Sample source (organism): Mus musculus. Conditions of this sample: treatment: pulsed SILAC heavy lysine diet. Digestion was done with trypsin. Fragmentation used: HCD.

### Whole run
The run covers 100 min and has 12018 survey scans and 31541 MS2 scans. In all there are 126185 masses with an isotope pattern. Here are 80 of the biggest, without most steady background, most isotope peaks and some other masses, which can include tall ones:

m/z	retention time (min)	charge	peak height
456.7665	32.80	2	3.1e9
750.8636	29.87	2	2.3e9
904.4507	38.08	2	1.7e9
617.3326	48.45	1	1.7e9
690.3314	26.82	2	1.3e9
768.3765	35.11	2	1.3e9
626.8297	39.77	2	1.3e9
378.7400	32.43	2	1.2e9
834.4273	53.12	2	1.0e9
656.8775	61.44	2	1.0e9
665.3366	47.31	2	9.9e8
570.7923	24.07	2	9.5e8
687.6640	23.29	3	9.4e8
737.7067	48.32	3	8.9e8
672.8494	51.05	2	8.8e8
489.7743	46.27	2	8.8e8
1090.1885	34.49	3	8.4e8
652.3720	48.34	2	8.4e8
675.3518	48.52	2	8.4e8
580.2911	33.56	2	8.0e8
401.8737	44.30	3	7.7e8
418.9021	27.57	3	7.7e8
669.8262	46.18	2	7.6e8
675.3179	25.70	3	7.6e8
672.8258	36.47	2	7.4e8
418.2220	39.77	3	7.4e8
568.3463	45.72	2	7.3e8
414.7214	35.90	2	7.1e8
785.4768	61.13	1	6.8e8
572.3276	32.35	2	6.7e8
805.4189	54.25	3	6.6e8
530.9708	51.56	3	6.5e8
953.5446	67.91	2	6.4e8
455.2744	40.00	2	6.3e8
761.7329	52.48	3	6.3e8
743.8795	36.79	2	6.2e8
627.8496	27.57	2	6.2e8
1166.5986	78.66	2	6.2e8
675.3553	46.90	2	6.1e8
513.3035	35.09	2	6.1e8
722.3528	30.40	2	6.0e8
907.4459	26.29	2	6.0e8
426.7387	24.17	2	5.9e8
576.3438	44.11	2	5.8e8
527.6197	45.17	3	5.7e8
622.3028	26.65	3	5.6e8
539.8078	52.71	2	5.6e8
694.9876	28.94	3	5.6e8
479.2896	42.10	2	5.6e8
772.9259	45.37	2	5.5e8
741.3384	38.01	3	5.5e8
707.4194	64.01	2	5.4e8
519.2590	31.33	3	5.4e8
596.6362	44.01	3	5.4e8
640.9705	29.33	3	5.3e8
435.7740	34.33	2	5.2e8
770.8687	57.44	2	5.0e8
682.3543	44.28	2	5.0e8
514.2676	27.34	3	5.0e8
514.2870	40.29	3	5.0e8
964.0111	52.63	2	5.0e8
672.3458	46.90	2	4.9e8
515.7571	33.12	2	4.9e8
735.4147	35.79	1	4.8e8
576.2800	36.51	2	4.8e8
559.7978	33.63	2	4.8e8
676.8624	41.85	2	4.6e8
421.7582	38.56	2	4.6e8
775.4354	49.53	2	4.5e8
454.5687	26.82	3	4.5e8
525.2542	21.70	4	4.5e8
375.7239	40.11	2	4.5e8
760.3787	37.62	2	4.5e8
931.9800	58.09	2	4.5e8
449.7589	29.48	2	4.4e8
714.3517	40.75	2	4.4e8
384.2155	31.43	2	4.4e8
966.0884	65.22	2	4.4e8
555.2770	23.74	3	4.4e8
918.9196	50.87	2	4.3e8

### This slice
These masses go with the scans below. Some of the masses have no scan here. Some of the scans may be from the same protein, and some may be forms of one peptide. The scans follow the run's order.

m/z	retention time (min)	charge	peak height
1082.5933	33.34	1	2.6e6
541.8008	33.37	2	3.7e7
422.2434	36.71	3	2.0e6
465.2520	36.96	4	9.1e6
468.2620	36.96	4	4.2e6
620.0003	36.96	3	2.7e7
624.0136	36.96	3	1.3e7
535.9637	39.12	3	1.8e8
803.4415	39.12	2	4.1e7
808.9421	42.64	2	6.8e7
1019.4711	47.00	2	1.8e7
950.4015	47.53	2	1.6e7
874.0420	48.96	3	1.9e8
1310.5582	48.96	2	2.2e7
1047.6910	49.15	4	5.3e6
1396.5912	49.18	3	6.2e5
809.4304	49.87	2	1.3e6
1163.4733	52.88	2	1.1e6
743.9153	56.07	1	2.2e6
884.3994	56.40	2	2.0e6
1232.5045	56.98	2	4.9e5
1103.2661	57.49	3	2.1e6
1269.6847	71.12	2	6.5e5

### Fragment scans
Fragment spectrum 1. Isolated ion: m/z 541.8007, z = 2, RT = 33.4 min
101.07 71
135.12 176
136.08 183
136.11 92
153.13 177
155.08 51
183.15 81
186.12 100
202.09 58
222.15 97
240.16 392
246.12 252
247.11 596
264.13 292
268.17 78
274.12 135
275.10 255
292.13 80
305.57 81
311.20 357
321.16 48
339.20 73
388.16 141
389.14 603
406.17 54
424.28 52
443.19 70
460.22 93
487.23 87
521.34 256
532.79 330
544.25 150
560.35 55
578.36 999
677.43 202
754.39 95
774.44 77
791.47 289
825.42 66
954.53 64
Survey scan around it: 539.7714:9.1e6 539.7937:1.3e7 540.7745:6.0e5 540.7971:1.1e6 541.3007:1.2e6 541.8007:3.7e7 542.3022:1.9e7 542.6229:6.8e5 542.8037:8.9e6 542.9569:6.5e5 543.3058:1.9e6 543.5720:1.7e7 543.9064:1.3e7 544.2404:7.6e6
Fragment ions:
101.07 → a1
135.12 → y1-H2O
136.08 → Imm-Y
136.11 → y1-NH3
153.13 → y1
155.08 → internal-GP
222.15 → y2-H2O
240.16 → y2
264.13 → a2
268.17 → internal-GPL
274.12 → b2-H2O
275.10 → b2-NH3
292.13 → b2
311.20 → y3
339.20 → internal-GPLA
388.16 → b3-H2O
389.14 → b3-NH3
406.17 → b3
424.28 → y4
487.23 → b4-H2O
521.34 → y5
532.79 → precursor-H2O++
544.25 → b5-H2O
560.35 → y6-H2O
578.36 → y6
677.43 → y7
754.39 → b7-H2O
774.44 → y8-NH3
791.47 → y8
825.42 → b8-H2O
954.53 → y9
Candidate peptides: {"QYNVGPLASK[Label:13C(6)]": 0.99}
Source protein: Fibronectin (Fn1, P11276)

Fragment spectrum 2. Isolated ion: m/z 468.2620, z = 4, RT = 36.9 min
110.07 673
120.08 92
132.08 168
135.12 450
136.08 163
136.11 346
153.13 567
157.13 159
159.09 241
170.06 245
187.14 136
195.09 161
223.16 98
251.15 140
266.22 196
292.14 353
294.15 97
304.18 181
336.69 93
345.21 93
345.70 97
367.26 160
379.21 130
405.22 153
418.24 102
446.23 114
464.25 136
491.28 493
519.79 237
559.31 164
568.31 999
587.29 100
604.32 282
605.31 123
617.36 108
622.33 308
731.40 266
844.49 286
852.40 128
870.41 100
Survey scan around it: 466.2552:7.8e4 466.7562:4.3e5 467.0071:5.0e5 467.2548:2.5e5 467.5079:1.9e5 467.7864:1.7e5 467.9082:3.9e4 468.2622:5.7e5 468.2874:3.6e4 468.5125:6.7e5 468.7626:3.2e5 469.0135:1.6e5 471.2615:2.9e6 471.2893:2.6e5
Fragment ions:
110.07 → Imm-H
135.12 → y1-H2O
136.08 → Imm-Y
136.11 → y1-NH3
153.13 → y1
159.09 → Imm-W
195.09 → internal-GH
223.16 → internal-HL-CO
251.15 → internal-HL
266.22 → y2
292.14 → internal-PGH
304.18 → b2-NH3
367.26 → y3
379.21 → y10+++
405.22 → internal-IPGH
491.28 → y8++
519.79 → y9++
559.31 → y10-H2O++
568.31 → y10++
604.32 → b5-H2O
605.31 → b5-NH3
617.36 → y5
622.33 → b5
731.40 → y6
844.49 → y7
Candidate peptides: {"WK[Label:13C(6)]EATIPGHLNSYTIK[Label:13C(6)]": 0.99}
Source protein: Fibronectin (Fn1, P11276)

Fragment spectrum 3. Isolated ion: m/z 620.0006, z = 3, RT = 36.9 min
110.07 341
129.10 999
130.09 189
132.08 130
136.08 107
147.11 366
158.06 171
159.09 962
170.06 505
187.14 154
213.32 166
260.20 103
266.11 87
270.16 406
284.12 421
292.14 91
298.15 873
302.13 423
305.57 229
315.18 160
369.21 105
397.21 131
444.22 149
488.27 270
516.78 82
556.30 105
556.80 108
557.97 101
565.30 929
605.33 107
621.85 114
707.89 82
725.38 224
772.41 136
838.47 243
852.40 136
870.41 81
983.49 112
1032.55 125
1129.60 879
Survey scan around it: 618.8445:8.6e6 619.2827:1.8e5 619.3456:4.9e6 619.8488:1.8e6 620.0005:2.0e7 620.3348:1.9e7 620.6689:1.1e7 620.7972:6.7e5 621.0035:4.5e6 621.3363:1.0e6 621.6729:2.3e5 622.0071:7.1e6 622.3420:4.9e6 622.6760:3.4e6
Fragment ions:
110.07 → Imm-H
129.10 → y1-H2O
130.09 → y1-NH3
136.08 → Imm-Y
147.11 → y1
159.09 → Imm-W
260.20 → y2
284.12 → internal-EAT-H2O
292.14 → internal-PGH
298.15 → b2-NH3
302.13 → internal-EAT
315.18 → b2
369.21 → internal-TIPG
444.22 → b3
488.27 → y8++
516.78 → y9++
556.30 → y10-H2O++
556.80 → y10-H2O++ M+1
557.97 → y15+++
565.30 → y10++
621.85 → y11++
707.89 → y13++
725.38 → y6
772.41 → y14++
838.47 → y7
1032.55 → y9
1129.60 → y10
Candidate peptides: {"WKEATIPGHLNSYTIK": 0.99}
Source protein: Fibronectin (Fn1, P11276)

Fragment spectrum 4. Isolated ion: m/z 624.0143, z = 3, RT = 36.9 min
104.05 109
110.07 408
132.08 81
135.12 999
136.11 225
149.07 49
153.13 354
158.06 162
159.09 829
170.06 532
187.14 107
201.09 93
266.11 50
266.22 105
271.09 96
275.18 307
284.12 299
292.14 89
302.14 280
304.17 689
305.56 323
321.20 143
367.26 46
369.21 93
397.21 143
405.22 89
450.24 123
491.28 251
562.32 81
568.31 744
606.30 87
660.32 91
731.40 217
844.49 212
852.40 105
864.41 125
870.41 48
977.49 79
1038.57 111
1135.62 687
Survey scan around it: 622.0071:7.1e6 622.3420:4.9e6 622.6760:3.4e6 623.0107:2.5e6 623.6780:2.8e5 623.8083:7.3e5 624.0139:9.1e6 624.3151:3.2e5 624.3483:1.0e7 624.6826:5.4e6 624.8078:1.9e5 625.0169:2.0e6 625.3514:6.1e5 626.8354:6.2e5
The same neutral mass as scan 2, at another charge and at about the same time. The peaks in common include that scan's y1, y2, y3, y6, y7, y8++ and y10++.
Fragment ions:
110.07 → Imm-H
135.12 → y1-H2O
136.11 → y1-NH3
153.13 → y1
159.09 → Imm-W
201.09 → internal-EA
266.22 → y2
284.12 → internal-EAT-H2O
292.14 → internal-PGH
302.14 → internal-EAT
304.17 → b2-NH3
321.20 → b2
367.26 → y3
369.21 → internal-TIPG
405.22 → internal-IPGH
450.24 → b3
491.28 → y8++
568.31 → y10++
606.30 → internal-PGHLNS
731.40 → y6
844.49 → y7
1038.57 → y9
1135.62 → y10
Candidate peptides: {"WK[Label:13C(6)]EATIPGHLNSYTIK[Label:13C(6)]": 0.99}
Source protein: Fibronectin (Fn1, P11276)

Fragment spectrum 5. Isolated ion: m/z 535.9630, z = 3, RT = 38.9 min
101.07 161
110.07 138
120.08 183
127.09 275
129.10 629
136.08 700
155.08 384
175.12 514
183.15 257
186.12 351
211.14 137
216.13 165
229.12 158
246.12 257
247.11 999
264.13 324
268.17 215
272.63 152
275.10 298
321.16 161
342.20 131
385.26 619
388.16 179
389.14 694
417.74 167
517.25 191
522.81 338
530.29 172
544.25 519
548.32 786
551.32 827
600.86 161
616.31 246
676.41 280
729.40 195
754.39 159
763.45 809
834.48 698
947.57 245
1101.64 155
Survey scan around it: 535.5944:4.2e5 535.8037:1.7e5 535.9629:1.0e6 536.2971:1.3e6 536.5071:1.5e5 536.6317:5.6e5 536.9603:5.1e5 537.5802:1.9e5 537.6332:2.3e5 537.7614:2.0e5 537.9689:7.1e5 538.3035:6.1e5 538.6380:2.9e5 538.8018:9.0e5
Relative to scan 1, the neutral mass is about 523.28 Da heavier. Shifted by that mass: scan 1's y1 to 676.41 (y5 here), y2 to 763.45 (y6 here), y3 to 834.48 (y7 here), y4 to 947.57 (y8 here), y6 to 1101.64 (y10 here).
Fragment ions:
101.07 → a1
127.09 → internal-GP-CO
136.08 → Imm-Y
155.08 → internal-GP
175.12 → y1
183.15 → internal-PL-CO
211.14 → internal-PL
216.13 → internal-SK
264.13 → a2
268.17 → internal-GPL
275.10 → b2-NH3
385.26 → y3
388.16 → b3-H2O
389.14 → b3-NH3
417.74 → y7++
522.81 → y9++
544.25 → b5-H2O
548.32 → y4
551.32 → y10++
600.86 → y11++
676.41 → y5
754.39 → b7-H2O
763.45 → y6
834.48 → y7
947.57 → y8
1101.64 → y10
Candidate peptides: {"QYNVGPLASKYPLR": 0.99}
Source protein: Fibronectin (Fn1, P11276)

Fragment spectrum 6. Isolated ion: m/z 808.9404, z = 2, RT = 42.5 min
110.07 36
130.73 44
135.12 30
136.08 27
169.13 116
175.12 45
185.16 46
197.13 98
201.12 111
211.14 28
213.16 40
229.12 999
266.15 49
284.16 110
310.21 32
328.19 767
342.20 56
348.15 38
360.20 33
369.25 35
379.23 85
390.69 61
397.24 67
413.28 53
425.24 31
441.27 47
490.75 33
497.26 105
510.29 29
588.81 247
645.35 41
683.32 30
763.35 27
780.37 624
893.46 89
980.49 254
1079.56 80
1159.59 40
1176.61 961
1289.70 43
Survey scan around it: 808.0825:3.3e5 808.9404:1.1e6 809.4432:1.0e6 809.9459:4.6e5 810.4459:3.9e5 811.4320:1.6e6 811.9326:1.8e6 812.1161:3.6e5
Fragment ions:
110.07 → Imm-H
169.13 → internal-PV-CO
175.12 → y1
185.16 → internal-VL-CO
197.13 → internal-PV
201.12 → a2
211.14 → internal-LP
213.16 → internal-VL
229.12 → b2
266.15 → internal-PVS-H2O
284.16 → internal-PVS
310.21 → internal-VLP
328.19 → b3
342.20 → internal-EVL
360.20 → y3
390.69 → y7++
397.24 → internal-LPVS
413.28 → a4
441.27 → b4
490.75 → y9++
497.26 → y4
588.81 → y11++
645.35 → y12++
683.32 → y6
763.35 → y7-NH3
780.37 → y7
893.46 → y8
980.49 → y9
1079.56 → y10
1159.59 → y11-NH3
1176.61 → y11
1289.70 → y12
Candidate peptides: {"VEVLPVSLPGEHGQR": 0.99}
Source protein: Fibronectin (Fn1, P11276)

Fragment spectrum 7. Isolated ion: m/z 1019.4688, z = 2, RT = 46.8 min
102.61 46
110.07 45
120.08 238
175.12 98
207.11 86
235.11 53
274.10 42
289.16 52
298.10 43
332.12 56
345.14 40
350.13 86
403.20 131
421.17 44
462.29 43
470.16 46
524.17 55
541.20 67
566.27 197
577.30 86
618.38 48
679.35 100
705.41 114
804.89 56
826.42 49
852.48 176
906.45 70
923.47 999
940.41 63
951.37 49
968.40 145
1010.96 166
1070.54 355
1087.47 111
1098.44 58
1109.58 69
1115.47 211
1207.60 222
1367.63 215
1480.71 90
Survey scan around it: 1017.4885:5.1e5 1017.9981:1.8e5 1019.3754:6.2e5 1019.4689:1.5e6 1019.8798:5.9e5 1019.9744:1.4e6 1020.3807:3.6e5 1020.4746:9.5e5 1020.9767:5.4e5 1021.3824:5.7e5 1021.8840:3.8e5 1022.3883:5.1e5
Fragment ions:
110.07 → Imm-H
120.08 → Imm-F
175.12 → y1
289.16 → y2
298.10 → internal-C[Carbamidomethyl]H
403.20 → y3
470.16 → b6-NH3
541.20 → b7-NH3
566.27 → y4
679.35 → y5
804.89 → y13++
826.42 → y6
906.45 → y7-NH3
923.47 → y7
940.41 → a10
951.37 → b10-NH3
968.40 → b10
1010.96 → precursor-NH3++
1070.54 → y8
1087.47 → a11
1098.44 → b11-NH3
1115.47 → b11
1207.60 → y9
1367.63 → y10
1480.71 → y11
Candidate peptides: {"GGNSNGALC[Carbamidomethyl]HFPFLYNNR": 0.99}
Source protein: Fibronectin (Fn1, P11276)

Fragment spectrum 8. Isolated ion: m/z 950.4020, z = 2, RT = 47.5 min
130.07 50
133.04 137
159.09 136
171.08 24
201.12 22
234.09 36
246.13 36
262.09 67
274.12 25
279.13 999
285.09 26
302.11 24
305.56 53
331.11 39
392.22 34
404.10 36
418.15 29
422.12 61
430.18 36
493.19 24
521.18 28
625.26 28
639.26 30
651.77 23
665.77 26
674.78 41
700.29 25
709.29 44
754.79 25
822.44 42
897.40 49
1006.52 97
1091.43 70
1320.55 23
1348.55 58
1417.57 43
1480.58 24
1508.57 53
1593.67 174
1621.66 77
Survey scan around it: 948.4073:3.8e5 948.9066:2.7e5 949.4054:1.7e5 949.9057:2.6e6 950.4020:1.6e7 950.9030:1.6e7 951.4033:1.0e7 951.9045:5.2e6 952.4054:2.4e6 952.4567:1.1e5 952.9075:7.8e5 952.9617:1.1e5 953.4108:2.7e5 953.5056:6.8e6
Fragment ions:
133.04 → a1
159.09 → Imm-W
234.09 → a2
246.13 → internal-C[Carbamidomethyl]I-CO
262.09 → b2
274.12 → internal-C[Carbamidomethyl]I
279.13 → y2
392.22 → y3
404.10 → b3-H2O
418.15 → internal-WAC[Carbamidomethyl]
422.12 → b3
493.19 → a4
521.18 → b4
639.26 → b11++
665.77 → b12-H2O++
674.78 → b12++
754.79 → b13++
1091.43 → b10
1320.55 → a12
1348.55 → b12
1480.58 → a13
1508.57 → b13
1593.67 → a14
1621.66 → b14
Candidate peptides: {"C[Carbamidomethyl]TC[Carbamidomethyl]VGNGRGEWAC[Carbamidomethyl]IPY": 0.99}
Source protein: Fibronectin (Fn1, P11276)

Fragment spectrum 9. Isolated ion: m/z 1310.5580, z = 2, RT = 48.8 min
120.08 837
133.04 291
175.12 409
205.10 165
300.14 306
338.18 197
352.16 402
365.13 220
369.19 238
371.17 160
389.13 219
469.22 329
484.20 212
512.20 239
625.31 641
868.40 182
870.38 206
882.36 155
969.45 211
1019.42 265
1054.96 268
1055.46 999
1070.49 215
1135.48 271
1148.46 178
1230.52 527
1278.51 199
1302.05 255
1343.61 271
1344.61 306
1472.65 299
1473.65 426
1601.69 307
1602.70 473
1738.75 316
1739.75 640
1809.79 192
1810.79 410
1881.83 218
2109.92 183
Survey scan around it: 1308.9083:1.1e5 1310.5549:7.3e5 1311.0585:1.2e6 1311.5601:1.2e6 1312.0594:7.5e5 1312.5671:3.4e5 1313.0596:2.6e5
Fragment ions:
120.08 → Imm-F
133.04 → Imm-C(cam)
175.12 → y1
205.10 → b2
300.14 → internal-PMA
338.18 → y2
352.16 → b3
365.13 → internal-GFC[Carbamidomethyl]
371.17 → internal-PMAA
389.13 → internal-C[Carbamidomethyl]PM
469.22 → y3
484.20 → a4
512.20 → b4
625.31 → y5
868.40 → y7
882.36 → b8
969.45 → y8
1019.42 → b9
1054.96 → y18++
1070.49 → y9
1148.46 → b10
1230.52 → y10
1302.05 → precursor-NH3++
1343.61 → y11
1344.61 → y11 M+1
1472.65 → y12
1473.65 → y12 M+1
1601.69 → y13
1602.70 → y13 M+1
1738.75 → y14
1739.75 → y14 M+1
1809.79 → y15
1810.79 → y15 M+1
Candidate peptides: {"FGFC[Carbamidomethyl]PMAAHEEIC[Carbamidomethyl]TTNEGVMYR": 0.99}
Source protein: Fibronectin (Fn1, P11276)

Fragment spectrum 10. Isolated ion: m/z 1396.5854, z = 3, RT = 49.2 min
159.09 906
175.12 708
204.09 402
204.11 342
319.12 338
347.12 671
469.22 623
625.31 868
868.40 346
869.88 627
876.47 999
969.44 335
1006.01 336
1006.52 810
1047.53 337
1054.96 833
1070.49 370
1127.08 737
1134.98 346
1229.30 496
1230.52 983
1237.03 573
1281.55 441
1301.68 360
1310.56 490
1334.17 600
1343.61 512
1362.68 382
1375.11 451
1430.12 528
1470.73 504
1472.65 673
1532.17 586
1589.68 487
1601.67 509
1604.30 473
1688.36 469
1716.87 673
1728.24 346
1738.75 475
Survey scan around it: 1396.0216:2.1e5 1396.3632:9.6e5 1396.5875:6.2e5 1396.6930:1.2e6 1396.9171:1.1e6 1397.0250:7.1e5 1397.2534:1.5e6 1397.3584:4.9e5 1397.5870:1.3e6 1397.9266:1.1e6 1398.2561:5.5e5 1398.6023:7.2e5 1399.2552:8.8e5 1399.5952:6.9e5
Relative to scan 9, this peptide measures about 1567.63 Da heavier. Recurring here: that scan's y7, y8, y9, y10, y11, y12, y14 and y18++.
Fragment ions:
159.09 → Imm-W
175.12 → y1
319.12 → a2
347.12 → b2
469.22 → y3
625.31 → y5
868.40 → y7
869.88 → y14++
969.44 → y8
1054.96 → y18++
1070.49 → y9
1134.98 → y19++
1230.52 → y10
1237.03 → y21++
1310.56 → y22++
1343.61 → y11
1430.12 → y24-NH3++
1472.65 → y12
1738.75 → y14
Candidate peptides: {"WC[Carbamidomethyl]GTTQNYDADQKFGFC[Carbamidomethyl]PMAAHEEIC[Carbamidomethyl]TTNEGVMYR": 0.90}
Source protein: Fibronectin (Fn1, P11276)

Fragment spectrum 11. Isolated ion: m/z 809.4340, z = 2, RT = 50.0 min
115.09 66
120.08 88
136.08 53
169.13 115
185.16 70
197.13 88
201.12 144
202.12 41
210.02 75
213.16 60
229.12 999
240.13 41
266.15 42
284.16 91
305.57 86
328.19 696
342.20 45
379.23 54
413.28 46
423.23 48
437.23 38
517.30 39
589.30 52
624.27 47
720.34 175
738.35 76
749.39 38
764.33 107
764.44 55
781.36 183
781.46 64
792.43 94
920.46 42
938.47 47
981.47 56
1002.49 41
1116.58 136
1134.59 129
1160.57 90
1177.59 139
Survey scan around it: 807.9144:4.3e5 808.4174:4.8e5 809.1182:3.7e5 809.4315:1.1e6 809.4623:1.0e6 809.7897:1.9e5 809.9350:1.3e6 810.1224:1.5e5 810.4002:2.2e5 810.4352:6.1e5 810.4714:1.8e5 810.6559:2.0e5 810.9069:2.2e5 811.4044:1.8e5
Relative to scan 6, the neutral mass is about 0.99 Da heavier. Recurring here: that scan's b2 and b3. Shifted by that mass, divided by the ion's charge: scan 6's y7 to 781.36, y9 to 981.47, y11 to 1177.59, y11++ to 589.30.
Fragment ions:
169.13 → internal-PV-CO
185.16 → internal-VL-CO
197.13 → internal-PV
201.12 → a2
213.16 → internal-VL
229.12 → b2
266.15 → internal-PVS-H2O
284.16 → internal-PVS
328.19 → b3
342.20 → internal-EVL
589.30 → y11++
764.33 → y7-NH3
781.36 → y7
981.47 → y9
1160.57 → y11-NH3
1177.59 → y11
Candidate peptides: {"VEVLPVSLPGEHGQ[Deamidated]R": 0.65, "VEVLPVSLPGEHGQR[Deamidated]": 0.10}
Source protein: Fibronectin (Fn1, P11276), if the peptide is right

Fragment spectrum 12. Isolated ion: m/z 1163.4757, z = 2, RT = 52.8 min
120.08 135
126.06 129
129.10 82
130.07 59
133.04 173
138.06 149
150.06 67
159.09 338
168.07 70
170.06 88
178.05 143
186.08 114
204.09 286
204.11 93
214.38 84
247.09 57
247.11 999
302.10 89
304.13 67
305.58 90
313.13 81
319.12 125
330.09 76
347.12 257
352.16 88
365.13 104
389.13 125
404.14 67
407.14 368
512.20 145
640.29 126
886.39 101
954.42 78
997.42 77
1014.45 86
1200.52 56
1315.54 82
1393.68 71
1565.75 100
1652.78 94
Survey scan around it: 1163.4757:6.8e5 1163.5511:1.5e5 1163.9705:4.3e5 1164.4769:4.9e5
Fragment ions:
120.08 → Imm-F
133.04 → Imm-C(cam)
150.06 → y1
159.09 → Imm-W
247.11 → y2
302.10 → internal-DAD
319.12 → a2
347.12 → b2
352.16 → internal-FGF
365.13 → internal-GFC[Carbamidomethyl]
389.13 → y3-H2O
404.14 → b3
407.14 → y3
512.20 → internal-FGFC[Carbamidomethyl]
886.39 → y7
997.42 → y8-NH3
1014.45 → y8
1200.52 → y10
1315.54 → y11
Candidate peptides: {"WC[Carbamidomethyl]GTTQNYDADQKFGFC[Carbamidomethyl]PM": 0.99}
Source protein: Fibronectin (Fn1, P11276)

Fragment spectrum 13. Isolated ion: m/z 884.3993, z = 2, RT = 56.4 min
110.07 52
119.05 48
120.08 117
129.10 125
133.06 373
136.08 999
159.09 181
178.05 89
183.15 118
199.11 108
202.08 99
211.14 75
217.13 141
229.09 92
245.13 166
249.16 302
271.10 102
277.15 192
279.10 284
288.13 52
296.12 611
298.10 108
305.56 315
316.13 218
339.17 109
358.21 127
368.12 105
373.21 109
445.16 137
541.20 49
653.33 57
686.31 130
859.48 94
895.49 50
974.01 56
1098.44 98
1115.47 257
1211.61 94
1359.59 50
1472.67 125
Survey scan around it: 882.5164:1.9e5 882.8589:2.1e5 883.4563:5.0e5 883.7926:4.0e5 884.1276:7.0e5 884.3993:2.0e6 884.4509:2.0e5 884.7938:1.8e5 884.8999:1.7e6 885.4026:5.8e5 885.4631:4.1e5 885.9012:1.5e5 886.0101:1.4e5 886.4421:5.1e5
Compared with scan 7, the neutral mass is about 270.14 Da lighter. The peaks in common include scan 7's b11. Moved by the same mass: scan 7's y3 to 133.06 (y1 here), y4 to 296.12 (y2 here), y7 to 653.33 (y5 here).
Fragment ions:
110.07 → Imm-H
120.08 → Imm-F
133.06 → y1
136.08 → Imm-Y
202.08 → internal-NS
217.13 → internal-FP-CO
229.09 → b3
245.13 → internal-FP
249.16 → internal-LY-CO
277.15 → internal-LY
279.10 → y2-NH3
288.13 → a4
296.12 → y2
298.10 → internal-C[Carbamidomethyl]H
316.13 → b4
358.21 → internal-PFL
445.16 → internal-C[Carbamidomethyl]HF
541.20 → b7-NH3
653.33 → y5
1098.44 → b11-NH3
1115.47 → b11
1359.59 → b13
1472.67 → b14
Candidate peptides: {"GGNSNGALC[Carbamidomethyl]HFPFLYN": 0.90}
Source protein: Fibronectin (Fn1, P11276)

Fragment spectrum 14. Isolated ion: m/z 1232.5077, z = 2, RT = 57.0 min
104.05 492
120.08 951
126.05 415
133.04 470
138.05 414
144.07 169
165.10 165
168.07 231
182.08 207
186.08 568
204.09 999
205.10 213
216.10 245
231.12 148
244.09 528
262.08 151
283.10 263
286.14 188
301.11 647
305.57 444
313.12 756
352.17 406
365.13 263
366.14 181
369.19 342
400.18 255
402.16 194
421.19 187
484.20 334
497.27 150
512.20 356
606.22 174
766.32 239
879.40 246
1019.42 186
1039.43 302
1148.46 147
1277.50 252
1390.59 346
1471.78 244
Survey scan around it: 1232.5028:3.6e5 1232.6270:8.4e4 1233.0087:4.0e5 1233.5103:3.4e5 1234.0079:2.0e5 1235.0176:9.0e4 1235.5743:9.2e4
Against scan 9, this peptide measures about 156.10 Da lighter. Shared peaks include scan 9's b2, b3, b4, b9 and b10. Moved by the same mass: that scan's y2 to 182.08 (y1 here), y3 to 313.12 (y2 here).
Fragment ions:
104.05 → Imm-M
120.08 → Imm-F
133.04 → Imm-C(cam)
182.08 → y1
205.10 → b2
283.10 → internal-NEG-H2O
286.14 → internal-EGV
301.11 → internal-NEG
313.12 → y2
352.17 → b3
365.13 → internal-GFC[Carbamidomethyl]
400.18 → internal-NEGV
402.16 → internal-TNEG
484.20 → a4
512.20 → b4
1019.42 → b9
1148.46 → b10
1277.50 → b11
1390.59 → b12
Candidate peptides: {"FGFC[Carbamidomethyl]PMAAHEEIC[Carbamidomethyl]TTNEGVMY": 0.90}
Source protein: Fibronectin (Fn1, P11276)

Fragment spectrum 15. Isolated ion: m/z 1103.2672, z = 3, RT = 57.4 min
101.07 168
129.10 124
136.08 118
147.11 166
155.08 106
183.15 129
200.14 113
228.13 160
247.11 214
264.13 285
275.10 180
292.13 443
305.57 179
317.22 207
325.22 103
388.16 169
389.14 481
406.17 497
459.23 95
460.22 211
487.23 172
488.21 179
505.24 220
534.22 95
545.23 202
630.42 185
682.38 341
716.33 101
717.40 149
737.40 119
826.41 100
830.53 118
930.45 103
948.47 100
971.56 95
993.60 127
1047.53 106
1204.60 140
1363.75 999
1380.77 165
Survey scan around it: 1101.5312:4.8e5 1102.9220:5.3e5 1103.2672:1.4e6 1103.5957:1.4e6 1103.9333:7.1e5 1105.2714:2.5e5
Fragment ions:
101.07 → a1
129.10 → y1-H2O
136.08 → Imm-Y
147.11 → y1
155.08 → internal-GP
200.14 → internal-NL-CO
228.13 → internal-NL
264.13 → a2
275.10 → b2-NH3
292.13 → b2
317.22 → y3
388.16 → b3-H2O
389.14 → b3-NH3
406.17 → b3
487.23 → b4-H2O
488.21 → b4-NH3
505.24 → b4
534.22 → internal-PGSEY
545.23 → b5-NH3
630.42 → y6
682.38 → y13++
737.40 → y14-H2O++
826.41 → b8-NH3
830.53 → y8
993.60 → y9
1204.60 → b11-NH3
1363.75 → y13
Candidate peptides: {"QYNVGPLASKYPLRNLQPGSEYTVTLVAVK at M+2": 0.55, "QYNVGPLASKYPLRN[Deamidated]LQPGSEYTVTLVAVK at M+1": 0.25, "QYNVGPLASKYPLRNLQ[Deamidated]PGSEYTVTLVAVK at M+1": 0.05}
Source protein: Fibronectin (Fn1, P11276)

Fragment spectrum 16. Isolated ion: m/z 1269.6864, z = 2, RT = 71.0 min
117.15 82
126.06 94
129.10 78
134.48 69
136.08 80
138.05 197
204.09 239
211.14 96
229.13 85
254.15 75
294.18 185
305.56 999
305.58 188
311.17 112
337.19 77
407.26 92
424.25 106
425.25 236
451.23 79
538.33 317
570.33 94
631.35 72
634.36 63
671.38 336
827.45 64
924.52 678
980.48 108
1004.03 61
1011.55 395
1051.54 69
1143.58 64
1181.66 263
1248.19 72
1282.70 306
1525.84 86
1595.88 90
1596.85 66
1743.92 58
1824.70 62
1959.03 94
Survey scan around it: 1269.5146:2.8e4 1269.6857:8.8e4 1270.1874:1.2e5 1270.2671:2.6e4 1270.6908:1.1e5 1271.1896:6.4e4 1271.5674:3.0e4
Fragment ions:
129.10 → y1-H2O
136.08 → Imm-Y
211.14 → b2
254.15 → internal-PGV
294.18 → y2
311.17 → internal-PVN
407.26 → y3
424.25 → b4
570.33 → y4
631.35 → internal-PGVTYL
671.38 → y5
827.45 → y7
924.52 → y8
1011.55 → y9
1143.58 → b10
1181.66 → y11
1282.70 → y12
1595.88 → y15
1596.85 → b15-H2O
1959.03 → y18
Candidate peptides: {"LPVNRN[Deamidated]TFAEITGLSPGVTYLFK": 0.65, "LPVN[Deamidated]RNTFAEITGLSPGVTYLFK": 0.25}
Source protein: Fibronectin (Fn1, P11276)

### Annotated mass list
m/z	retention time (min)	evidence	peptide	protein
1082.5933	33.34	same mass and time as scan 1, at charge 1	QYNVGPLASK[Label:13C(6)]	Fn1
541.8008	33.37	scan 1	QYNVGPLASK[Label:13C(6)]	Fn1
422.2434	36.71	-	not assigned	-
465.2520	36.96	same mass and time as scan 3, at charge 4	WKEATIPGHLNSYTIK	Fn1
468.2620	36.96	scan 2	WK[Label:13C(6)]EATIPGHLNSYTIK[Label:13C(6)]	Fn1
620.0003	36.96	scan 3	WKEATIPGHLNSYTIK	Fn1
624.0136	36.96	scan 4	WK[Label:13C(6)]EATIPGHLNSYTIK[Label:13C(6)]	Fn1
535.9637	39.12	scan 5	QYNVGPLASKYPLR	Fn1
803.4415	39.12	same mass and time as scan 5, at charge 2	QYNVGPLASKYPLR	Fn1
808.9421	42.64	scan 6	VEVLPVSLPGEHGQR	Fn1
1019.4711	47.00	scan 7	GGNSNGALC[Carbamidomethyl]HFPFLYNNR	Fn1
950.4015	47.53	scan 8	C[Carbamidomethyl]TC[Carbamidomethyl]VGNGRGEWAC[Carbamidomethyl]IPY	Fn1
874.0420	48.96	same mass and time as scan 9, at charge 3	FGFC[Carbamidomethyl]PMAAHEEIC[Carbamidomethyl]TTNEGVMYR	Fn1
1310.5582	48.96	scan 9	FGFC[Carbamidomethyl]PMAAHEEIC[Carbamidomethyl]TTNEGVMYR	Fn1
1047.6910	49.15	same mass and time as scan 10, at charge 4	WC[Carbamidomethyl]GTTQNYDADQKFGFC[Carbamidomethyl]PMAAHEEIC[Carbamidomethyl]TTNEGVMYR	Fn1
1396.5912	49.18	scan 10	WC[Carbamidomethyl]GTTQNYDADQKFGFC[Carbamidomethyl]PMAAHEEIC[Carbamidomethyl]TTNEGVMYR	Fn1
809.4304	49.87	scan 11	VEVLPVSLPGEHGQ[Deamidated]R (uncertain)	Fn1, if the peptide is right
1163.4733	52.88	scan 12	WC[Carbamidomethyl]GTTQNYDADQKFGFC[Carbamidomethyl]PM	Fn1
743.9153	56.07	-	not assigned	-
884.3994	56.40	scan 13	GGNSNGALC[Carbamidomethyl]HFPFLYN	Fn1
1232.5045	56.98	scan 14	FGFC[Carbamidomethyl]PMAAHEEIC[Carbamidomethyl]TTNEGVMY	Fn1
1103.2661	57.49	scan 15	QYNVGPLASKYPLRNLQPGSEYTVTLVAVK at M+2 (uncertain)	Fn1
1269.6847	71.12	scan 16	LPVNRN[Deamidated]TFAEITGLSPGVTYLFK (uncertain)	Fn1

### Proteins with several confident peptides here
- Scans 1, 2, 3, 4, 5, 6, 7, 8, 9, 10, 12, 13, 14, 15 and 16: 13 peptides of Fibronectin (Fn1, P11276). These scans cover residues 412-429, 445-479, 496-511, 654-669, 938-975 and 1040-1069 of its 2477 residues. Scan 11 may belong here too.